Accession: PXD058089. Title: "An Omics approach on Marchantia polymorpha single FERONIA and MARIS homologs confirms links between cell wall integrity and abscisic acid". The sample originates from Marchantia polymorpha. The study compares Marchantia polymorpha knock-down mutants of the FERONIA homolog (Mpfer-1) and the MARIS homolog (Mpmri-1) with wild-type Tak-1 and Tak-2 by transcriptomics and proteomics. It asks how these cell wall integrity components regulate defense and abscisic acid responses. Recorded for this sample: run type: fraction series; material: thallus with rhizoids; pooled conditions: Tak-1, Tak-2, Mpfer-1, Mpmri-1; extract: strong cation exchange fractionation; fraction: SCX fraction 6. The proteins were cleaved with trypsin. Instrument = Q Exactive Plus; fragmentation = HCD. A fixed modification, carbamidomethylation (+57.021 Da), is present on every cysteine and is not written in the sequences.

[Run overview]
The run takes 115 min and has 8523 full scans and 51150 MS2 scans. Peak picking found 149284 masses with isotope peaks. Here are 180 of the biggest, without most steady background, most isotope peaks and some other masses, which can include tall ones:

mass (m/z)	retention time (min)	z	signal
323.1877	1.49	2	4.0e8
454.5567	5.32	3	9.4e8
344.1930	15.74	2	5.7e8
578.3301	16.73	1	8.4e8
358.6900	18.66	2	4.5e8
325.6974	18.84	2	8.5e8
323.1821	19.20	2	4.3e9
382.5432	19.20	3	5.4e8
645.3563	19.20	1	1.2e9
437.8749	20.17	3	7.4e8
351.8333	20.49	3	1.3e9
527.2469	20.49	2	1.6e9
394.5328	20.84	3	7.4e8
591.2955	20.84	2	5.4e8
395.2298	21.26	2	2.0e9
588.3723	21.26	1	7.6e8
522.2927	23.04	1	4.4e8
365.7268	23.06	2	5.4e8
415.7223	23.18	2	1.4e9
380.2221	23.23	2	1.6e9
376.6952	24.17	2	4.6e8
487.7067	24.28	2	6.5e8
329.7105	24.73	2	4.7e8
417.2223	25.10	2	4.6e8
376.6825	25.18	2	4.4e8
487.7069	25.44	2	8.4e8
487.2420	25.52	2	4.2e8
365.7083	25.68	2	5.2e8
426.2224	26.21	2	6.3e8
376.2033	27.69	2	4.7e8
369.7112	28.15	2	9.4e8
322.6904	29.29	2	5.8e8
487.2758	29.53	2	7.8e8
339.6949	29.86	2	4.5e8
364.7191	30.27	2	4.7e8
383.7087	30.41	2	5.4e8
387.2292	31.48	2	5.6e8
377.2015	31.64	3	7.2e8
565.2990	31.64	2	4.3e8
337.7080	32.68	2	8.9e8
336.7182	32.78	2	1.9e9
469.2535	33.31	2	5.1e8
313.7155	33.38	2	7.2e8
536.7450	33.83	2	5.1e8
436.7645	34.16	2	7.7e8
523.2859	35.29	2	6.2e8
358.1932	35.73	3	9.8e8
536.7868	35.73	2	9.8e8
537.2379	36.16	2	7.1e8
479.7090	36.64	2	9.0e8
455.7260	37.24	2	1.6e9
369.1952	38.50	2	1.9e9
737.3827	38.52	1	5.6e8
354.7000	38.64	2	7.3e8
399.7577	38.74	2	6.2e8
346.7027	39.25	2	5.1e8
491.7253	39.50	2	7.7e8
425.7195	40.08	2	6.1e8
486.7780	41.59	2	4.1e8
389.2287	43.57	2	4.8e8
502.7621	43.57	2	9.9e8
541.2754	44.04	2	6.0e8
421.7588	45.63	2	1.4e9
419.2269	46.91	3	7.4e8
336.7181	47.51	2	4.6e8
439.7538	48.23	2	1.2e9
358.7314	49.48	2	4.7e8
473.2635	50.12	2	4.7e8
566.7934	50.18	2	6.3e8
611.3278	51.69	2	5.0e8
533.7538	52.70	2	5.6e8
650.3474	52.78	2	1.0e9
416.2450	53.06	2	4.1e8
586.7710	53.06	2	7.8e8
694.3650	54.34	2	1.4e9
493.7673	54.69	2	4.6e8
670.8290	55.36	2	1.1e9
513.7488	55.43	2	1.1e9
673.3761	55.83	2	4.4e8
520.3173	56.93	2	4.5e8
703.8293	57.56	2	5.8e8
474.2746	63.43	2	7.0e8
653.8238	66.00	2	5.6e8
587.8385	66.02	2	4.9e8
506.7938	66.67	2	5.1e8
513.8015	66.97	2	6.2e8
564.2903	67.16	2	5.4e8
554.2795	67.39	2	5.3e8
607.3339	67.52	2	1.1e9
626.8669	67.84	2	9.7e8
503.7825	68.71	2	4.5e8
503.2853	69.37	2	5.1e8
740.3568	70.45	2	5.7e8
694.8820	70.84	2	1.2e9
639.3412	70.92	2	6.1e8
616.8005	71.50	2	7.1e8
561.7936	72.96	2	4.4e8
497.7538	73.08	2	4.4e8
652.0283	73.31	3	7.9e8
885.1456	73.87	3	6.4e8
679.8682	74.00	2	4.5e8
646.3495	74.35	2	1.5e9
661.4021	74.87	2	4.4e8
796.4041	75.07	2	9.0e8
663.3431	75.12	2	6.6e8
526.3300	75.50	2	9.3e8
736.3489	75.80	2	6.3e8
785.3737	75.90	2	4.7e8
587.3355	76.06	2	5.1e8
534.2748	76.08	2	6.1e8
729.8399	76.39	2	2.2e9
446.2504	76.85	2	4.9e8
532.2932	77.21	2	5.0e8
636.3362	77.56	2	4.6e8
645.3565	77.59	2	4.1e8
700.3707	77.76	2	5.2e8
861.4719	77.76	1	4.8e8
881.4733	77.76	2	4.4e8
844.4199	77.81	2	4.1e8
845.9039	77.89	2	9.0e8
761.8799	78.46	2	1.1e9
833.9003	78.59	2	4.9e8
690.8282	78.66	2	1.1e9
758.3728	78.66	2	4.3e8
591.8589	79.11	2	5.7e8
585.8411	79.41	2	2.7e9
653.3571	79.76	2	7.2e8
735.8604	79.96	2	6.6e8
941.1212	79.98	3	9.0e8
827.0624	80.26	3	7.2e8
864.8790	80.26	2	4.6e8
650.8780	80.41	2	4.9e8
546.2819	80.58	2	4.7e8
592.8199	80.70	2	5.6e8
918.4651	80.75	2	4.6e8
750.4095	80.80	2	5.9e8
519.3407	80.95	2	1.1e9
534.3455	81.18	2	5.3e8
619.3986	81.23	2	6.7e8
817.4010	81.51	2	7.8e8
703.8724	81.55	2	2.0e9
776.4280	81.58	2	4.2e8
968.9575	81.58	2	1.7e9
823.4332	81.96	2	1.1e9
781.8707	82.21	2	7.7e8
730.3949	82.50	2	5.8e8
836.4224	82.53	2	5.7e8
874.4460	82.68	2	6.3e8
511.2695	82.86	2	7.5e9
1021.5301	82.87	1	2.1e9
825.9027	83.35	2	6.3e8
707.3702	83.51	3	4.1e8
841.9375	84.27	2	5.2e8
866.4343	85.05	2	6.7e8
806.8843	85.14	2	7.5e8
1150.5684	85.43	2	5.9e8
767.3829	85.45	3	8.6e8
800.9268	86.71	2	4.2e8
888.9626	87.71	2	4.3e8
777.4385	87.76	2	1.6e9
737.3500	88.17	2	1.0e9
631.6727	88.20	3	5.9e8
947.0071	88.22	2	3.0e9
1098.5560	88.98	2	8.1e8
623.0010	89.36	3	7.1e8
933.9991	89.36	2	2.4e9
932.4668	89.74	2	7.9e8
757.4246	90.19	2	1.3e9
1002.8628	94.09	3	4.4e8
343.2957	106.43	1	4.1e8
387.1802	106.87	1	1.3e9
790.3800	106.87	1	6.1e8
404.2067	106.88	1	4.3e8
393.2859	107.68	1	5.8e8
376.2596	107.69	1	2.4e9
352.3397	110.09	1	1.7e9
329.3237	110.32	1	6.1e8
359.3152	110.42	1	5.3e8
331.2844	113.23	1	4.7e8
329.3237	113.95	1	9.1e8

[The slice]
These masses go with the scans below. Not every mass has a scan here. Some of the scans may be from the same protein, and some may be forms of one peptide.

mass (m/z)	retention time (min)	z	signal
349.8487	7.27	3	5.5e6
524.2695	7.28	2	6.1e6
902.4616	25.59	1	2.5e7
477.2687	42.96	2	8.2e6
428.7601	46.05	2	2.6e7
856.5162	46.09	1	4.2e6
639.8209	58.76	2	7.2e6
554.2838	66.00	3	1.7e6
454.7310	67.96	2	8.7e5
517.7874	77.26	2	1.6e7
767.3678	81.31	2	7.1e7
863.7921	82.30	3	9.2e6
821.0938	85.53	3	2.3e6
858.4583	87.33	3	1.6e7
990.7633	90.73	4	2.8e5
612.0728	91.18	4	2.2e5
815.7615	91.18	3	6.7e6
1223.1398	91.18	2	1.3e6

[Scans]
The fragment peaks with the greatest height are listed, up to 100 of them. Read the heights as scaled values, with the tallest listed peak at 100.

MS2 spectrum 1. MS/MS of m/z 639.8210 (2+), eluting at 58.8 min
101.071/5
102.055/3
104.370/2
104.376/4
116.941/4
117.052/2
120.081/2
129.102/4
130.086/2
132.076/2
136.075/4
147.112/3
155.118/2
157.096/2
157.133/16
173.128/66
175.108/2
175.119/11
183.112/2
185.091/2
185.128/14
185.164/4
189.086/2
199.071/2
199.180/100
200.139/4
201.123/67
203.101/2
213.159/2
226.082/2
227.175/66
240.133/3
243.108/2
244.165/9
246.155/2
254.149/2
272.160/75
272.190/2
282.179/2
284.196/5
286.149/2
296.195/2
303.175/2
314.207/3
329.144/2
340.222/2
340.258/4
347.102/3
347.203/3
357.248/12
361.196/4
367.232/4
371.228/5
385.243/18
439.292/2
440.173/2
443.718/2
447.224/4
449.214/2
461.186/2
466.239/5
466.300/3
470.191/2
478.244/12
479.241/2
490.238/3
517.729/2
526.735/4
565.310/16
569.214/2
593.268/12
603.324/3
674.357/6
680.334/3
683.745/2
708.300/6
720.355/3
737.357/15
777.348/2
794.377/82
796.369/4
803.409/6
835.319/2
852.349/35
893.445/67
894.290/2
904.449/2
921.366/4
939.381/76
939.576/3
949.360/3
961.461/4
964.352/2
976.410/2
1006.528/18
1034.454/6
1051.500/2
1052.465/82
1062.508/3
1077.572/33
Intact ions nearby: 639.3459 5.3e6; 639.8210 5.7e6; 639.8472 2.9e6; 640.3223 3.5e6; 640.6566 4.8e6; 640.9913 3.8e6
Proposed sequence: LILSGSDDMTAR (99%)
Protein: Uncharacterized protein (AXG93_1163s1140, A0A176VW97)
Interpreted peaks: 175.12 y1 | 199.18 a2 | 227.18 b2 | 246.16 y2 | 296.20 int(ILS-H2O) | 314.21 int(ILS) | 340.26 b3 | 347.20 y3 | 371.23 int(ILSG) | 461.19 y9-H2O(2+) | 466.30 b5-H2O | 470.19 y9(2+) | 478.24 y4 | 517.73 y10-H2O(2+) | 526.74 y10(2+) | 593.27 y5 | 708.30 y6 | 835.32 y8-NH3 | 852.35 y8 | 921.37 y9-H2O | 939.38 y9 | 1034.45 y10-H2O | 1052.47 y10
Further peaks fit a co-eluting peptide: TVAIVGGDVYQR, charge 2, m/z 639.35; its peaks: 201.12 b2 | 272.16 b3 | 303.18 y2 | 385.24 b4 | 466.24 y3 | 565.31 y4 | 680.33 y5 | 737.36 y6 | 794.38 y7 | 893.45 y8 | 1006.53 y9 | 1077.57 y10

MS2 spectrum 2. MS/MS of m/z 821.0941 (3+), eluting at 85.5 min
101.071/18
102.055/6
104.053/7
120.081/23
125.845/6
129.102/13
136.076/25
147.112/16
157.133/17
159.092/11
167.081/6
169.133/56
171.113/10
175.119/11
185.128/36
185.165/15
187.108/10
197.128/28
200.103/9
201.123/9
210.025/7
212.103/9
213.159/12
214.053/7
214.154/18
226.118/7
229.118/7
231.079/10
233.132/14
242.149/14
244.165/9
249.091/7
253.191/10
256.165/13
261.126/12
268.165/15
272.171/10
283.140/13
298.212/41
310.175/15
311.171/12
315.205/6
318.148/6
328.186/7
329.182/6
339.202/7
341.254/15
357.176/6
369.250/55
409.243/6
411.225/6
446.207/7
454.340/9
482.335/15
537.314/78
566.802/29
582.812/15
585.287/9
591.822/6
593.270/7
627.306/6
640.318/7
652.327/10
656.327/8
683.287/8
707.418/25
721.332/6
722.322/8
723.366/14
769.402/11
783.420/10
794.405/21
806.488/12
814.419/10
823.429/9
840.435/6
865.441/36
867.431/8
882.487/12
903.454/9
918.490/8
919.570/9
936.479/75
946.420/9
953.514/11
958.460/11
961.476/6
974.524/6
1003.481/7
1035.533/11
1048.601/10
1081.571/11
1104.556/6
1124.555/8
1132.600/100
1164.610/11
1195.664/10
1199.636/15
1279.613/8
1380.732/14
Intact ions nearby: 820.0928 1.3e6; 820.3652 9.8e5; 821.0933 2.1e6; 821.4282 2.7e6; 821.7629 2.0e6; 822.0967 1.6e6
Proposed sequence: LALALGDEVAQTM(+15.99)PVAAAANEVYK (99%)
Protein: 6-phosphogluconate dehydrogenase NADP-binding domain-containing protein (AXG93_2175s1280, A0A176W809)
Interpreted peaks: 101.07 imm(Q) | 102.06 imm(E) | 104.05 imm(M) | 129.10 y1-H2O | 136.08 imm(Y) | 147.11 y1 | 157.13 a2 | 169.13 int(PV-CO) | 171.11 int(LG) | 185.13 b2 | 197.13 int(PV) | 200.10 int(AQ) | 201.12 int(EV-CO) | 229.12 int(EV) | 231.08 int(TM(+15.99)-H2O) | 242.15 int(ALG) | 249.09 int(TM(+15.99)) | 256.17 int(ALA) | 268.17 int(PVA) | 298.21 b3 | 310.18 y2 | 339.20 int(PVAA) | 341.25 a4 | 357.18 int(ALGD) | 369.25 b4 | 409.24 y3 | 454.34 a5 | 482.34 b5 | 566.80 y11(2+) | 640.32 y12(2+) | 652.33 y5 | 723.37 y6 | 783.42 b8 | 794.41 y7 | 865.44 y8 | 882.49 b9 | 936.48 y9 | 953.51 b10 | 1035.53 y10 | 1081.57 b11 | 1132.60 y11 | 1164.61 b12-H2O | 1279.61 y12
Further peaks fit a co-eluting peptide: M(+15.99)LGQFELVGIPPAPR, charge 2, m/z 820.95; its peaks: 175.12 y1 | 261.13 b2 | 272.17 y2 | 318.15 b3 | 446.21 b4 | 537.31 y5 | 593.27 b5 | 707.42 y7 | 806.49 y8 | 919.57 y9

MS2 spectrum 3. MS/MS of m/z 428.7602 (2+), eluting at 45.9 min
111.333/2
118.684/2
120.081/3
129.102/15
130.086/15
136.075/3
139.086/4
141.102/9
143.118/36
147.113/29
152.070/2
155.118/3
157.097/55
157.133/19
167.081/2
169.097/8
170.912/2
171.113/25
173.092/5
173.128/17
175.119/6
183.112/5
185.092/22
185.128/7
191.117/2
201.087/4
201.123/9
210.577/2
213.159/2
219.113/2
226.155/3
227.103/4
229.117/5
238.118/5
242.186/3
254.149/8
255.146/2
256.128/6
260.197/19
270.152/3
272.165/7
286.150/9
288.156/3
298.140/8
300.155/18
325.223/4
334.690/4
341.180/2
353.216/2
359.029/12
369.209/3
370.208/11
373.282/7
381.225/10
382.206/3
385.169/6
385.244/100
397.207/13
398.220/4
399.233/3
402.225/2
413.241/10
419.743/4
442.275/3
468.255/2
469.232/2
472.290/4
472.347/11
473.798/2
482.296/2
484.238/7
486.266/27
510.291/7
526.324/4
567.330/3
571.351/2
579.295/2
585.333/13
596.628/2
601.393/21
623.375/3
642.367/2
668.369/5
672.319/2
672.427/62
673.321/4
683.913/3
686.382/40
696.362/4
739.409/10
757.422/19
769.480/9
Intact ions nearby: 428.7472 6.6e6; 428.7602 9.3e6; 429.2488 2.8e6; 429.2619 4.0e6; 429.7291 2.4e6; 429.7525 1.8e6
Proposed sequence: SPAEVILK (99%)
Protein: 6-phosphogluconate dehydrogenase NADP-binding domain-containing protein (AXG93_2175s1280, A0A176W809)
Interpreted peaks: 129.10 y1-H2O | 130.09 y1-NH3 | 141.10 int(PA-CO) | 147.11 y1 | 157.10 a2 | 167.08 b2-H2O | 169.10 int(PA) | 173.09 int(AE-CO) | 185.09 b2 | 201.09 int(AE) | 201.12 int(EV-CO) | 213.16 int(VI) | 229.12 int(EV) | 238.12 b3-H2O | 242.19 y2-H2O | 256.13 b3 | 260.20 y2 | 298.14 int(PAE) | 300.16 int(AEV) | 373.28 y3 | 385.17 b4 | 385.24 y7(2+) | 397.21 int(PAEV) | 413.24 int(AEVI) | 472.35 y4 | 484.24 b5 | 510.29 int(PAEVI) | 601.39 y5 | 623.38 int(PAEVIL) | 672.43 y6 | 769.48 y7

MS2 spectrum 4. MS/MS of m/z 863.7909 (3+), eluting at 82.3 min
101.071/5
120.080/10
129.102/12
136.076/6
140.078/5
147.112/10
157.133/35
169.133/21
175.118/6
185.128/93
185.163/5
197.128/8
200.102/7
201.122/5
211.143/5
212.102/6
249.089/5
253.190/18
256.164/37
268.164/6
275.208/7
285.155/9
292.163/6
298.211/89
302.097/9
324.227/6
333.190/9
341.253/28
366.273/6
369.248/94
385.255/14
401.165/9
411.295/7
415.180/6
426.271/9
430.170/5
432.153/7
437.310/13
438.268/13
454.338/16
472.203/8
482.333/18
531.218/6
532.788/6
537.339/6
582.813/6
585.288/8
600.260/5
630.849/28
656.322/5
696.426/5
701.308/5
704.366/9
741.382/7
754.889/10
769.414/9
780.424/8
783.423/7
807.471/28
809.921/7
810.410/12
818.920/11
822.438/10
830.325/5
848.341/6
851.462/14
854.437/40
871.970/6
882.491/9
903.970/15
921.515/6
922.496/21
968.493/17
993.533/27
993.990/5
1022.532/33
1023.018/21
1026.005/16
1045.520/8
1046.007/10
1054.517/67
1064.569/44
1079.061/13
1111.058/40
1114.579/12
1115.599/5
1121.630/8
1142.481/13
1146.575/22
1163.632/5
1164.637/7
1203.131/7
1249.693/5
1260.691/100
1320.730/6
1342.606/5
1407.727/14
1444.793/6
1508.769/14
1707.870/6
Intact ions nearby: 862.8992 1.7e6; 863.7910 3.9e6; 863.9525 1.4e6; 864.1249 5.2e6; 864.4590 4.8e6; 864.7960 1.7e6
Relative to scan 2, this peptide measures about 128.09 Da heavier. Shared peaks include that scan's b2, b3, b4, b5, b8, b9 and y1. Shifted by that mass: scan 2's y2 to 438.27 (y3 here), y3 to 537.34 (y4 here), y5 to 780.42 (y6 here), y6 to 851.46 (y7 here), y7 to 922.50 (y8 here).
Proposed sequence: LALALGDEVAQTM(+15.99)PVAAAANEVYKK (99%)
Protein: 6-phosphogluconate dehydrogenase NADP-binding domain-containing protein (AXG93_2175s1280, A0A176W809)
Interpreted peaks: 101.07 imm(Q) | 129.10 y1-H2O | 136.08 imm(Y) | 147.11 y1 | 157.13 a2 | 169.13 int(PV-CO) | 185.13 b2 | 197.13 int(PV) | 200.10 int(AQ) | 249.09 int(TM(+15.99)) | 256.16 int(ALA) | 268.16 int(PVA) | 275.21 y2 | 285.16 int(AAAA) | 292.16 int(YK) | 298.21 b3 | 302.10 int(GDE) | 341.25 a4 | 369.25 b4 | 401.17 int(GDEV) | 415.18 int(LGDE) | 438.27 y3 | 454.34 a5 | 482.33 b5 | 532.79 y10(2+) | 537.34 y4 | 630.85 y12(2+) | 704.37 y13(2+) | 754.89 y14(2+) | 780.42 y6 | 783.42 b8 | 809.92 y15-H2O(2+) | 810.41 y15-NH3(2+) | 818.92 y15(2+) | 822.44 y16-CH4SO(2+) | 851.46 y7 | 854.44 y16(2+) | 871.97 y17-CH4SO(2+) | 882.49 b9 | 903.97 y17(2+) | 922.50 y8 | 968.49 y18(2+) | 993.53 y9 | 1026.01 y19(2+) | 1045.52 y20-H2O(2+) | 1046.01 y20-NH3(2+) | 1054.52 y20(2+) | 1064.57 y10 | 1079.06 y21-CH4SO(2+) | 1111.06 y21(2+) | 1114.58 y22-CH4SO(2+) | 1146.58 y22(2+) | 1163.63 y11 | 1164.64 y11 13C | 1260.69 y12 | 1407.73 y13 | 1508.77 y14 | 1707.87 y16
Further peaks fit a co-eluting peptide: QMFAQVTNPPIDPIR, charge 2, m/z 863.95; its peaks: 175.12 y1 | 385.26 y3 | 807.47 y7 | 921.52 y8 | 1121.63 y10 | 1249.69 y11 | 1320.73 y12

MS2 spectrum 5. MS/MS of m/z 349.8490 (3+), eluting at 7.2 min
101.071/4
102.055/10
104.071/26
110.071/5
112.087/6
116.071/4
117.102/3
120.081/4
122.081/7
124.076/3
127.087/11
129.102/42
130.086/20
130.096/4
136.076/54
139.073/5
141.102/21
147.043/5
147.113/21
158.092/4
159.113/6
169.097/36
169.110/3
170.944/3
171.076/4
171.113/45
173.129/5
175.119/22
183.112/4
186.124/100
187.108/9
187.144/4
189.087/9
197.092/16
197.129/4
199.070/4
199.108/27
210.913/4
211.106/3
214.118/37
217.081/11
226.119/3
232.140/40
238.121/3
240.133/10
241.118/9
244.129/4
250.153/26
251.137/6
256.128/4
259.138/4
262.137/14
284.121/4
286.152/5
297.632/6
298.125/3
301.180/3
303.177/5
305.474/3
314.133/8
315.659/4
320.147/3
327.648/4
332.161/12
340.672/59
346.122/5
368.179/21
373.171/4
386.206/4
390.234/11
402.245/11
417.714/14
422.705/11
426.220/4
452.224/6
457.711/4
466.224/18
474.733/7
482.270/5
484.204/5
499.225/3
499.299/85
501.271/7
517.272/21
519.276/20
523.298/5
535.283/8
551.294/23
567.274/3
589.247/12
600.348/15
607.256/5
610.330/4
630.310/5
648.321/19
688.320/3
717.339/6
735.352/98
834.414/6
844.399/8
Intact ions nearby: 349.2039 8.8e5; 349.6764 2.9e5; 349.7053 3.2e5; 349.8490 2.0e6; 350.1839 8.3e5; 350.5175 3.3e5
Proposed sequence: VNVSEEKDK (99%)
Protein: RanBD1 domain-containing protein (AXG93_2175s1310, A0A176W639)
Interpreted peaks: 102.06 imm(E) | 129.10 y1-H2O | 130.09 y1-NH3 | 147.11 y1 | 186.12 a2 | 187.11 y3-NH3(2+) | 197.09 b2-NH3 | 214.12 b2 | 244.13 y2-H2O | 251.14 y4-H2O(2+) | 262.14 y2 | 315.66 y5-H2O(2+) | 346.12 int(SEE) | 368.18 y6(2+) | 373.17 int(EKD) | 390.23 y3 | 417.71 y7(2+) | 466.22 y8-NH3(2+) | 474.73 y8(2+) | 501.27 y4-H2O | 519.28 y4 | 630.31 y5-H2O | 648.32 y5 | 717.34 y6-H2O | 735.35 y6 | 834.41 y7

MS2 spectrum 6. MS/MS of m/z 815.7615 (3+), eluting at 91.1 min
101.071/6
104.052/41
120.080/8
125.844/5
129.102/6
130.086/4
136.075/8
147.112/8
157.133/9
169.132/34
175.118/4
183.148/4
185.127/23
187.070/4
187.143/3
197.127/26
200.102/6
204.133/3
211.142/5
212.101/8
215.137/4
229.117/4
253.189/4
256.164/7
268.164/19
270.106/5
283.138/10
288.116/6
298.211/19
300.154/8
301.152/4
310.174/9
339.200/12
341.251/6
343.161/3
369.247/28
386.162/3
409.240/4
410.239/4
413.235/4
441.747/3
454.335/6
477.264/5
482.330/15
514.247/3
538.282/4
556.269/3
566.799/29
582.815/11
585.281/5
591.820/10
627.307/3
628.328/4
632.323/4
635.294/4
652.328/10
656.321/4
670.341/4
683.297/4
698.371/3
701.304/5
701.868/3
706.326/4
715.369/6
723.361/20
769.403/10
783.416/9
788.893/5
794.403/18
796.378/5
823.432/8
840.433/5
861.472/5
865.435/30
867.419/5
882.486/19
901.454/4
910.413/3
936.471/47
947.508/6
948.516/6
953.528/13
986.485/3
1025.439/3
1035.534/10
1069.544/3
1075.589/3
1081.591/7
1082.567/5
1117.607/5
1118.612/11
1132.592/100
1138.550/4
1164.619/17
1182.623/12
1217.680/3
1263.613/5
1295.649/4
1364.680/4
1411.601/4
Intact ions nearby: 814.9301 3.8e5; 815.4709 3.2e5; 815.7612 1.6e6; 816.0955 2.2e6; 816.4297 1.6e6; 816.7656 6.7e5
Relative to scan 2, this peptide measures about 16.00 Da lighter. Recurring here: scan 2's y5, y6, y7, y8, y9, y10, y11 and y11(2+). Moved by the same mass, divided by the ion's charge: that scan's y12(2+) to 632.32.
Proposed sequence: LALALGDEVAQTMPVAAAANEVYK (99%)
Protein: 6-phosphogluconate dehydrogenase NADP-binding domain-containing protein (AXG93_2175s1280, A0A176W809)
Interpreted peaks: 101.07 imm(Q) | 104.05 imm(M) | 129.10 y1-H2O | 130.09 y1-NH3 | 136.08 imm(Y) | 147.11 y1 | 157.13 a2 | 169.13 int(PV-CO) | 185.13 b2 | 197.13 int(PV) | 200.10 int(AQ) | 229.12 int(EV) | 256.16 int(ALA) | 268.16 int(PVA) | 298.21 b3 | 300.15 int(EVA) | 310.17 y2 | 339.20 int(PVAA) | 341.25 a4 | 343.16 int(NEV) | 369.25 b4 | 386.16 int(AANE) | 409.24 y3 | 410.24 int(PVAAA) | 454.34 a5 | 482.33 b5 | 538.28 y4 | 566.80 y11(2+) | 632.32 y12(2+) | 635.29 y5-NH3 | 652.33 y5 | 723.36 y6 | 783.42 b8 | 794.40 y7 | 865.44 y8 | 882.49 b9 | 936.47 y9 | 953.53 b10 | 1035.53 y10 | 1081.59 b11 | 1132.59 y11 | 1164.62 b12-H2O | 1182.62 b12 | 1295.65 b13-H2O | 1364.68 y13

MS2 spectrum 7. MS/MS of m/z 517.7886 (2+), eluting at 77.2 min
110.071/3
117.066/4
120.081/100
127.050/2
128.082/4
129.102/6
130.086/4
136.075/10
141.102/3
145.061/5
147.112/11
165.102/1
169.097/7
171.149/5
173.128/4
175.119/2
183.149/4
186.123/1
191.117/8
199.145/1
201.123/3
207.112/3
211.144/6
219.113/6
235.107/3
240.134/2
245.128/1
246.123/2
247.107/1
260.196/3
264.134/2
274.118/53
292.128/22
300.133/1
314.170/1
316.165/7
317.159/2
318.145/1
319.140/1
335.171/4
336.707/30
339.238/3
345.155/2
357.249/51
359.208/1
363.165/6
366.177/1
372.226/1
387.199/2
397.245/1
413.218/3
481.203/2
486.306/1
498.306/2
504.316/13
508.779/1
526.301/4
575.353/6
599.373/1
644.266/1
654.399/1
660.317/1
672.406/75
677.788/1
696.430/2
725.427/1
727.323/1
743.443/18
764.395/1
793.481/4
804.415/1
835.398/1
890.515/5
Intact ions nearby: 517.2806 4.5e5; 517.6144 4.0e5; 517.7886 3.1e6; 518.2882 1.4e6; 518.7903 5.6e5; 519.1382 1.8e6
Proposed sequence: GSFAPAFPLK (99%)
Protein: 6-phosphogluconate dehydrogenase NADP-binding domain-containing protein (AXG93_2175s1280, A0A176W809)
Interpreted peaks: 117.07 a2 | 120.08 imm(F) | 127.05 b2-H2O | 129.10 y1-H2O | 130.09 y1-NH3 | 141.10 int(AP-CO) | 145.06 b2 | 147.11 y1 | 169.10 int(AP) | 183.15 int(PL-CO) | 191.12 int(FA-CO) | 207.11 int(SF-CO) | 211.14 int(PL) | 219.11 int(FA) | 235.11 int(SF) | 240.13 int(APA) | 245.13 int(FP) | 260.20 y2 | 264.13 a3 | 274.12 b3-H2O | 292.13 b3 | 316.17 int(FAP) | 335.17 a4 | 336.71 y6(2+) | 339.24 y3-H2O | 345.16 b4-H2O | 357.25 y3 | 363.17 b4 | 372.23 y7(2+) | 387.20 int(FAPA) | 413.22 int(PAFP) | 486.31 y4-H2O | 504.32 y4 | 508.78 parent-H2O(2+) | 526.30 int(PAFPL) | 575.35 y5 | 660.32 b7-H2O | 672.41 y6 | 743.44 y7 | 890.52 y8

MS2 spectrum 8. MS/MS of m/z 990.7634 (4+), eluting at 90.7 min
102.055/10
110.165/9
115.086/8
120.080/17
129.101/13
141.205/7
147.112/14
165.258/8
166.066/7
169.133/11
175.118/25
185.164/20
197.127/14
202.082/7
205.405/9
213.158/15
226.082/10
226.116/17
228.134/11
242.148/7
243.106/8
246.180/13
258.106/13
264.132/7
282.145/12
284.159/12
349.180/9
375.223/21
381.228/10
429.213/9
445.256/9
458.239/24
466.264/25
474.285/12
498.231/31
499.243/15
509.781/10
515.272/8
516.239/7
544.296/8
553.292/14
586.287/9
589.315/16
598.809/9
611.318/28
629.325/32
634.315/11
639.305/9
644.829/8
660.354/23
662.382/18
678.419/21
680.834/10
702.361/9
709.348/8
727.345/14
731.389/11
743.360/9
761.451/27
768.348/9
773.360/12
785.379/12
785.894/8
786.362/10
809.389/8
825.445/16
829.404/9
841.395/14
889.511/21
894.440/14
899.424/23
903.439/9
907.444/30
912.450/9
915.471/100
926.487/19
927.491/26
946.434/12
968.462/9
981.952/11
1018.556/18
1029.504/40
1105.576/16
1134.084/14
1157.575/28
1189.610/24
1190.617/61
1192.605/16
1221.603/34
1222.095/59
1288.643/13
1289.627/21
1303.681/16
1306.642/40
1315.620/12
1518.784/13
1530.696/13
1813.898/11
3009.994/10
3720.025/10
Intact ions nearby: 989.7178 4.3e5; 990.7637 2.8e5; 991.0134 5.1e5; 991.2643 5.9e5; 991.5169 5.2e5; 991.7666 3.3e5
Proposed sequence: LVPPSLAPVVQESSNPPSFSIPVSTNSAQNPSAADVEVK (90%)
Protein: RanBD1 domain-containing protein (AXG93_2175s1310, A0A176W639)
Interpreted peaks: 102.06 imm(E) | 120.08 imm(F) | 129.10 y1-H2O | 147.11 y1 | 185.16 a2 | 213.16 b2 | 246.18 y2 | 258.11 int(AAD) | 264.13 int(PPS-H2O) | 282.15 int(PPS) | 284.16 int(PVS) | 375.22 y3 | 429.21 int(PPSF) | 458.24 y9(2+) | 466.26 int(PPSLA) | 474.29 y4 | 516.24 int(PPSFS) | 553.29 int(PVVQE) | 589.32 y5 | 629.33 int(PPSFSI) | 660.35 y6 | 678.42 b7 | 731.39 y7 | 809.39 y16(2+) | 907.44 y18(2+) | 915.47 y9 | 1029.50 y10 | 1157.58 y11 | 1221.60 y24(2+) | 1222.10 y24(2+) 13C | 1518.78 b15 | 1813.90 y18

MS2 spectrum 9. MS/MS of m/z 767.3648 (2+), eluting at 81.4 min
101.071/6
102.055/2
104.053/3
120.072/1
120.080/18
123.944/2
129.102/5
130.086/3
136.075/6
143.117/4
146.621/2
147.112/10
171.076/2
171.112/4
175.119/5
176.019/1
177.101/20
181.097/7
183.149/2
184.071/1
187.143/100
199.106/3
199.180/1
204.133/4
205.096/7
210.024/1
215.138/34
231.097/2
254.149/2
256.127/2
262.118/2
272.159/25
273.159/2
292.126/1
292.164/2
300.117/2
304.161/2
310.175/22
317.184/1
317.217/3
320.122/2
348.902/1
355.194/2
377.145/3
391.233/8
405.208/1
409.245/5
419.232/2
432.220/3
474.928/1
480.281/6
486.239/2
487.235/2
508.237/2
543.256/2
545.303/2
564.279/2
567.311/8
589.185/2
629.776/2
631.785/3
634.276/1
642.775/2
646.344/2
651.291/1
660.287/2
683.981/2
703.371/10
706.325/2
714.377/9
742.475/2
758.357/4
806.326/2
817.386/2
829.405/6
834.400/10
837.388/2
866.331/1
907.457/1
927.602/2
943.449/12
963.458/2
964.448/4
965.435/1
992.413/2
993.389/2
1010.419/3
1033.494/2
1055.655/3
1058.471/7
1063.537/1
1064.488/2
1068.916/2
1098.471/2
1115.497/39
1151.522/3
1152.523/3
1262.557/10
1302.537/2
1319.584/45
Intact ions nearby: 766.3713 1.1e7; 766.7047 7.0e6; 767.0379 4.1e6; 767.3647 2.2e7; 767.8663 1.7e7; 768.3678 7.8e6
Proposed sequence: TLGFGDNDFSAVYK (99%)
Protein: 6-phosphogluconate dehydrogenase NADP-binding domain-containing protein (AXG93_2175s1280, A0A176W809)
Interpreted peaks: 120.08 imm(F) | 129.10 y1-H2O | 130.09 y1-NH3 | 136.08 imm(Y) | 143.12 int(LG-CO) | 147.11 y1 | 171.11 int(LG) | 177.10 int(GF-CO) | 187.14 a2 | 205.10 int(GF) | 215.14 b2 | 254.15 b3-H2O | 262.12 int(GFG) | 272.16 b3 | 292.16 y2-H2O | 310.18 y2 | 320.12 int(FGD) | 377.15 int(NDF) | 391.23 y3-H2O | 405.21 int(FSAV) | 409.25 y3 | 419.23 b4 | 480.28 y4 | 567.31 y5 | 631.79 y11(2+) | 651.29 y12-H2O(2+) | 714.38 y6 | 758.36 parent-H2O(2+) | 829.41 y7 | 943.45 y8 | 1058.47 y9 | 1098.47 y10-NH3 | 1115.50 y10 | 1262.56 y11 | 1319.58 y12
Further peaks fit a co-eluting peptide: MPSAVGYQPTLSTEMGTLQER, charge 3, m/z 766.04; its peaks: 175.12 y1 | 304.16 y2 | 432.22 y3 | 486.24 b5 | 543.26 b6 | 545.30 y4 | 703.37 y6 | 706.33 b7 | 963.46 y8

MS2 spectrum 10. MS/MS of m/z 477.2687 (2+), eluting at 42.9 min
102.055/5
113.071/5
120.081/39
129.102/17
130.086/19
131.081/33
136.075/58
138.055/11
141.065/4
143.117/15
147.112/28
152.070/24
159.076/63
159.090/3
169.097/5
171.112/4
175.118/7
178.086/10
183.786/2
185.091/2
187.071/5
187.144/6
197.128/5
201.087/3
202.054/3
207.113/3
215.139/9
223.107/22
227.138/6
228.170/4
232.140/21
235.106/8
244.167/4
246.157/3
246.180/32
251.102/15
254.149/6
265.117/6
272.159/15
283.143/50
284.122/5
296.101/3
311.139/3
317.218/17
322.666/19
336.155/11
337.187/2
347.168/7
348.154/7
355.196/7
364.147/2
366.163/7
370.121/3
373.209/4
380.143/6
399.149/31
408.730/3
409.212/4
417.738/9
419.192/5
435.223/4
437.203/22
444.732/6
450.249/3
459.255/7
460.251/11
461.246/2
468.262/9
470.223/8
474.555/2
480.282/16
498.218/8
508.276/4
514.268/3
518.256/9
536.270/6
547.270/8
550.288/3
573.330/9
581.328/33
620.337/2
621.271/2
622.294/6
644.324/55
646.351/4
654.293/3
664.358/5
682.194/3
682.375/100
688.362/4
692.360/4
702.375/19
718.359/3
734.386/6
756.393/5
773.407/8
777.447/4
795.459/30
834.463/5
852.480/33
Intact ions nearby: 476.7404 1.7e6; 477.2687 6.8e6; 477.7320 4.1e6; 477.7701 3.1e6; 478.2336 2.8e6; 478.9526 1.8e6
Proposed sequence: TGLTTYAVK (99%)
Protein: RanBD1 domain-containing protein (AXG93_2175s1310, A0A176W639)
Interpreted peaks: 129.10 y1-H2O | 130.09 y1-NH3 | 131.08 a2 | 136.08 imm(Y) | 141.07 b2-H2O | 143.12 int(GL-CO) | 147.11 y1 | 159.08 b2 | 171.11 int(GL) | 187.14 int(LT-CO) | 197.13 int(LT-H2O) | 207.11 int(YA-CO) | 215.14 int(LT) | 228.17 y2-H2O | 235.11 int(YA) | 244.17 a3 | 246.18 y2 | 254.15 b3-H2O | 265.12 int(TY) | 272.16 b3 | 317.22 y3 | 336.16 int(TYA) | 348.15 int(TTY-H2O) | 355.20 b4-H2O | 366.16 int(TTY) | 373.21 b4 | 417.74 y8-H2O(2+) | 435.22 int(TYAV) | 437.20 int(TTYA) | 468.26 parent-H2O(2+) | 480.28 y4 | 581.33 y5 | 664.36 y6-H2O | 682.38 y6 | 777.45 y7-H2O | 795.46 y7 | 834.46 y8-H2O | 852.48 y8

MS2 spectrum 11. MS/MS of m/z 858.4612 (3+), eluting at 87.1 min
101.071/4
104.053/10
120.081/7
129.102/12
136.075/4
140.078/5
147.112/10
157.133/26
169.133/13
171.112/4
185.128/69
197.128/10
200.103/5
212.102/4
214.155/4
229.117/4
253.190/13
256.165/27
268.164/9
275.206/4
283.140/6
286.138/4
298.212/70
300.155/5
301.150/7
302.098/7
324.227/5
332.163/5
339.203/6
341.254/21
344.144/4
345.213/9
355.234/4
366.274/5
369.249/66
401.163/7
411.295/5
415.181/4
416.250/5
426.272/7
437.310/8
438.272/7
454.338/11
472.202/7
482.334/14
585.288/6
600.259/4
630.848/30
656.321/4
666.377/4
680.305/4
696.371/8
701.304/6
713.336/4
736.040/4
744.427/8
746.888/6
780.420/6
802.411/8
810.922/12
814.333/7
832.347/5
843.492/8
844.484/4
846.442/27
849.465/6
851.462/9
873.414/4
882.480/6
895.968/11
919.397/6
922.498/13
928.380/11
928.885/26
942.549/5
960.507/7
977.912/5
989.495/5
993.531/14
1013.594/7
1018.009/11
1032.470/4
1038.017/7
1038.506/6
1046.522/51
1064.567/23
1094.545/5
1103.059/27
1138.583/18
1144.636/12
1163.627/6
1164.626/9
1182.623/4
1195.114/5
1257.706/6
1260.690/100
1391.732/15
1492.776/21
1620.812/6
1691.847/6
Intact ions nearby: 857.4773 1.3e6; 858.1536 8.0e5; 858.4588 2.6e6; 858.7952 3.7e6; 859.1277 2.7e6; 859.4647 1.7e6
Relative to scan 4, this peptide measures about 15.99 Da lighter. Recurring here: that scan's y6, y7, y8, y9, y10, y11, y12 and y12(2+). Shifted by that mass, divided by the ion's charge: scan 4's y13 to 1391.73, y13(2+) to 696.37, y14 to 1492.78, y14(2+) to 746.89, y15(2+) to 810.92.
Proposed sequence: LALALGDEVAQTMPVAAAANEVYKK (99%)
Protein: 6-phosphogluconate dehydrogenase NADP-binding domain-containing protein (AXG93_2175s1280, A0A176W809)
Interpreted peaks: 101.07 imm(Q) | 104.05 imm(M) | 129.10 y1-H2O | 136.08 imm(Y) | 147.11 y1 | 157.13 a2 | 169.13 int(PV-CO) | 171.11 int(LG) | 185.13 b2 | 197.13 int(PV) | 200.10 int(AQ) | 229.12 int(EV) | 256.17 int(ALA) | 268.16 int(PVA) | 275.21 y2 | 283.14 int(AQT-H2O) | 286.14 int(LGD) | 298.21 b3 | 300.16 int(EVA) | 301.15 int(AQT) | 302.10 int(GDE) | 339.20 int(PVAA) | 341.25 a4 | 344.14 int(DEV) | 355.23 int(LALG) | 369.25 b4 | 401.16 int(GDEV) | 415.18 int(LGDE) | 438.27 y3 | 454.34 a5 | 482.33 b5 | 630.85 y12(2+) | 666.38 y5 | 696.37 y13(2+) | 746.89 y14(2+) | 780.42 y6 | 802.41 y15-NH3(2+) | 810.92 y15(2+) | 846.44 y16(2+) | 851.46 y7 | 882.48 b9 | 895.97 y17(2+) | 922.50 y8 | 960.51 y18(2+) | 993.53 y9 | 1018.01 y19(2+) | 1038.02 y20-NH3(2+) | 1046.52 y20(2+) | 1064.57 y10 | 1094.55 y21-NH3(2+) | 1103.06 y21(2+) | 1138.58 y22(2+) | 1163.63 y11 | 1164.63 b12-H2O | 1182.62 b12 | 1195.11 y23(2+) | 1260.69 y12 | 1391.73 y13 | 1492.78 y14 | 1620.81 y15 | 1691.85 y16

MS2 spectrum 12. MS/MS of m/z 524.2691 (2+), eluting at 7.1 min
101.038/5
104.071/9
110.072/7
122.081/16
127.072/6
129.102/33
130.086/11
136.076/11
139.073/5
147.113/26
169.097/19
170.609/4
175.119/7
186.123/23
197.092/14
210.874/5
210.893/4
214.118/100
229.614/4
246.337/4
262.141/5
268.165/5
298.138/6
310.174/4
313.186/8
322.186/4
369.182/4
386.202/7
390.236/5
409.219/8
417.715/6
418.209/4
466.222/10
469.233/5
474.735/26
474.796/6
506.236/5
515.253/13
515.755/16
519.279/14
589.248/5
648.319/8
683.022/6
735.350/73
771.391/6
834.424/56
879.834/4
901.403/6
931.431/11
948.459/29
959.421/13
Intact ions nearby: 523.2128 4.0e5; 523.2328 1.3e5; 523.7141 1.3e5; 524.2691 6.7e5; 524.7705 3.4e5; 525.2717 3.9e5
The same neutral mass as scan 5, in a different charge state and at about the same time. The peaks in common include scan 5's y2, y3, y4, y5, y6, y7, y7(2+) and y8(2+).
Proposed sequence: VNVSEEKDK (99%)
Protein: RanBD1 domain-containing protein (AXG93_2175s1310, A0A176W639)
Interpreted peaks: 129.10 y1-H2O | 130.09 y1-NH3 | 147.11 y1 | 186.12 a2 | 197.09 b2-NH3 | 214.12 b2 | 262.14 y2 | 313.19 b3 | 390.24 y3 | 417.72 y7(2+) | 466.22 y8-NH3(2+) | 474.74 y8(2+) | 515.76 parent-NH3(2+) | 519.28 y4 | 648.32 y5 | 735.35 y6 | 834.42 y7 | 931.43 y8-NH3 | 948.46 y8

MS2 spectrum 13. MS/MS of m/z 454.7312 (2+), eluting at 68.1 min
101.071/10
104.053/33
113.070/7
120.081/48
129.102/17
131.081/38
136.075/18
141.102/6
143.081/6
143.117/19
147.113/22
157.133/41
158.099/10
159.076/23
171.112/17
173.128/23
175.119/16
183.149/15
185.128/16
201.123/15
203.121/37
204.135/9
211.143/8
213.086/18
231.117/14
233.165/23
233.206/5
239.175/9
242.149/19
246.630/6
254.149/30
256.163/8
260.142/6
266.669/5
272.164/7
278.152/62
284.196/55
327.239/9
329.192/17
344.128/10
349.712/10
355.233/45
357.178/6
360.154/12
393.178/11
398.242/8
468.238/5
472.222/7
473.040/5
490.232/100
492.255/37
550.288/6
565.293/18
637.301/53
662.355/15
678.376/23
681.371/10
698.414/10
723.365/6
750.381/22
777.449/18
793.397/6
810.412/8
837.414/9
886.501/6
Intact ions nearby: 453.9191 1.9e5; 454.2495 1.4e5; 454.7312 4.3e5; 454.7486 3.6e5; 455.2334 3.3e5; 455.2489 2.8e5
Proposed sequence: ASLFPDMK (99%)
Protein: RanBD1 domain-containing protein (AXG93_2175s1310, A0A176W639)
Interpreted peaks: 104.05 imm(M) | 120.08 imm(F) | 129.10 y1-H2O | 131.08 a2 | 147.11 y1 | 159.08 b2 | 254.15 b3-H2O | 260.14 y2-H2O | 278.15 y2 | 344.13 int(PDM) | 360.15 int(FPD) | 393.18 y3 | 472.22 y4-H2O | 490.23 y4 | 637.30 y5 | 750.38 y6 | 837.41 y7

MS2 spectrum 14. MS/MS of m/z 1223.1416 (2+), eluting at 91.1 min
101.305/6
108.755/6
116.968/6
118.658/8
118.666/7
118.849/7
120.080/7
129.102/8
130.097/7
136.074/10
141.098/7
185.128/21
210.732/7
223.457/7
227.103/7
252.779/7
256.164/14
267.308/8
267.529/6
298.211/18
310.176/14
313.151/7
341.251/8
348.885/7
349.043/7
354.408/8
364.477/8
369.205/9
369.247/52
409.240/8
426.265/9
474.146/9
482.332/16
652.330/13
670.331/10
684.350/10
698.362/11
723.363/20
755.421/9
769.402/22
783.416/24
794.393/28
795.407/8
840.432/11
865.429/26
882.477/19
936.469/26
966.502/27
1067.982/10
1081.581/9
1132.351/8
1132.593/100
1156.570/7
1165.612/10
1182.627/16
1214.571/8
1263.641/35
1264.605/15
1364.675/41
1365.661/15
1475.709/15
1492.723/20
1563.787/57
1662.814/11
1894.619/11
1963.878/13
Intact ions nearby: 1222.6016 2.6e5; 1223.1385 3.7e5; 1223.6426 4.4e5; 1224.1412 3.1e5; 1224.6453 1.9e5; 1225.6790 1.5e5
The same neutral mass as scan 6, in a different charge state and at about the same time. The peaks in common include that scan's y3, y5, y6, y7, y8, y9, y11 and y13.
Proposed sequence: LALALGDEVAQTMPVAAAANEVYK (99%)
Protein: 6-phosphogluconate dehydrogenase NADP-binding domain-containing protein (AXG93_2175s1280, A0A176W809)
Interpreted peaks: 129.10 y1-H2O | 136.07 imm(Y) | 185.13 b2 | 256.16 int(ALA) | 298.21 b3 | 310.18 y2 | 341.25 a4 | 369.25 b4 | 409.24 y3 | 482.33 b5 | 652.33 y5 | 723.36 y6 | 755.42 a8 | 783.42 b8 | 794.39 y7 | 865.43 y8 | 882.48 b9 | 936.47 y9 | 1081.58 b11 | 1132.59 y11 | 1165.61 b12-NH3 | 1182.63 b12 | 1263.64 y12 | 1364.68 y13 | 1475.71 y14-NH3 | 1492.72 y14 | 1563.79 y15 | 1662.81 y16

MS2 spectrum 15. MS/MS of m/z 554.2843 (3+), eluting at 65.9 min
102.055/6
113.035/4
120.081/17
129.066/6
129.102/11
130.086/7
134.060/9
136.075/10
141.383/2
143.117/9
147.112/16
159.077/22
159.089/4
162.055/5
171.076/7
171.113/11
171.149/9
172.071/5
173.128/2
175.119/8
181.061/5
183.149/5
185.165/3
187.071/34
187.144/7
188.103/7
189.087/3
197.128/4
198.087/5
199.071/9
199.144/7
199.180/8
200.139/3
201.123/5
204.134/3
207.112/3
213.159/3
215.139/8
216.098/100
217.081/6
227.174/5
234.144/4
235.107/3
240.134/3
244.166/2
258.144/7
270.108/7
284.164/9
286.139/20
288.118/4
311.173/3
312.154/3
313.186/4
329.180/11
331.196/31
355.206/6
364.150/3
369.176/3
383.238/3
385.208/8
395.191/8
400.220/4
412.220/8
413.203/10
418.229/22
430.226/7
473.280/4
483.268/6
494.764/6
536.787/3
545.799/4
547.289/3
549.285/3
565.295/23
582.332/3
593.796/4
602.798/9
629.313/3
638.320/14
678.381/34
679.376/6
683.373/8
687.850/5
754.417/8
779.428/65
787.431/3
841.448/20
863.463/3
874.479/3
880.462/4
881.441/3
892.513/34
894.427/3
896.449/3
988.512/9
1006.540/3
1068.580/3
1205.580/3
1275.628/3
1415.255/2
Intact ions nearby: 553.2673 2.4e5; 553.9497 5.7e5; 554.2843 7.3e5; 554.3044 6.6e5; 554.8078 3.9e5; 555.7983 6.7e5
Proposed sequence: DAVVASEFSATVQAHK selected as M+1 (99%)
Protein: RanBD1 domain-containing protein (AXG93_2175s1310, A0A176W639)
Interpreted peaks: 102.06 imm(E) | 120.08 imm(F) | 129.10 y1-H2O | 130.09 y1-NH3 | 147.11 y1 | 159.08 a2 | 187.07 b2 | 258.14 a3 | 270.11 int(ASE-H2O) | 286.14 b3 | 288.12 int(ASE) | 329.18 int(TVQ) | 355.21 y3 | 364.15 int(SEF) | 385.21 b4 | 400.22 int(ATVQ) | 412.22 y8-H2O(2+) | 483.27 y4 | 494.76 y9(2+) | 582.33 y5 | 593.80 y11-H2O(2+) | 602.80 y11(2+) | 629.31 y12-H2O(2+) | 638.32 y12(2+) | 683.37 y6 | 687.85 y13(2+) | 754.42 y7 | 841.45 y8 | 988.51 y9 | 1275.63 y12

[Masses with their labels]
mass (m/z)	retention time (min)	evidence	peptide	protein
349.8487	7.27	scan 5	VNVSEEKDK	RanBD1 domain-containing protein (A0A176W639)
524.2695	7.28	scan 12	VNVSEEKDK	RanBD1 domain-containing protein (A0A176W639)
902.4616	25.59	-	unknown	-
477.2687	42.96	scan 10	TGLTTYAVK	RanBD1 domain-containing protein (A0A176W639)
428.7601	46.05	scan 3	SPAEVILK	6-phosphogluconate dehydrogenase NADP-binding domain-containing protein (A0A176W809)
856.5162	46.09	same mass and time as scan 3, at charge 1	SPAEVILK	6-phosphogluconate dehydrogenase NADP-binding domain-containing protein (A0A176W809)
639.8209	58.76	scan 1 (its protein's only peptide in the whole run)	LILSGSDDMTAR	Uncharacterized protein (A0A176VW97) (rests on one peptide)
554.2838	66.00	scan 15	DAVVASEFSATVQAHK selected as M+1	RanBD1 domain-containing protein (A0A176W639)
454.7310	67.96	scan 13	ASLFPDMK	RanBD1 domain-containing protein (A0A176W639)
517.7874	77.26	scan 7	GSFAPAFPLK	6-phosphogluconate dehydrogenase NADP-binding domain-containing protein (A0A176W809)
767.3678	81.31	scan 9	TLGFGDNDFSAVYK	6-phosphogluconate dehydrogenase NADP-binding domain-containing protein (A0A176W809)
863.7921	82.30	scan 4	LALALGDEVAQTM(+15.99)PVAAAANEVYKK	6-phosphogluconate dehydrogenase NADP-binding domain-containing protein (A0A176W809)
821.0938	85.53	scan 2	LALALGDEVAQTM(+15.99)PVAAAANEVYK	6-phosphogluconate dehydrogenase NADP-binding domain-containing protein (A0A176W809)
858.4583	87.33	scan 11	LALALGDEVAQTMPVAAAANEVYKK	6-phosphogluconate dehydrogenase NADP-binding domain-containing protein (A0A176W809)
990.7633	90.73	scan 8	LVPPSLAPVVQESSNPPSFSIPVSTNSAQNPSAADVEVK	RanBD1 domain-containing protein (A0A176W639)
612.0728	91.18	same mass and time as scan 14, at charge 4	LALALGDEVAQTMPVAAAANEVYK	6-phosphogluconate dehydrogenase NADP-binding domain-containing protein (A0A176W809)
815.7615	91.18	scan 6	LALALGDEVAQTMPVAAAANEVYK	6-phosphogluconate dehydrogenase NADP-binding domain-containing protein (A0A176W809)
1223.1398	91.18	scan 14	LALALGDEVAQTMPVAAAANEVYK	6-phosphogluconate dehydrogenase NADP-binding domain-containing protein (A0A176W809)

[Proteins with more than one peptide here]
- Scans 2, 3, 4, 6, 7, 9, 11 and 14: 5 peptides of 6-phosphogluconate dehydrogenase NADP-binding domain-containing protein (AXG93_2175s1280, A0A176W809). These scans cover residues 52-59, 228-237, 245-269 and 272-285 of its 291 residues.
- Scans 5, 8, 10, 12, 13 and 15: 5 peptides of RanBD1 domain-containing protein (AXG93_2175s1310, A0A176W639). These scans cover residues 73-111, 382-390, 408-415, 437-445 and 448-463 of its 526 residues.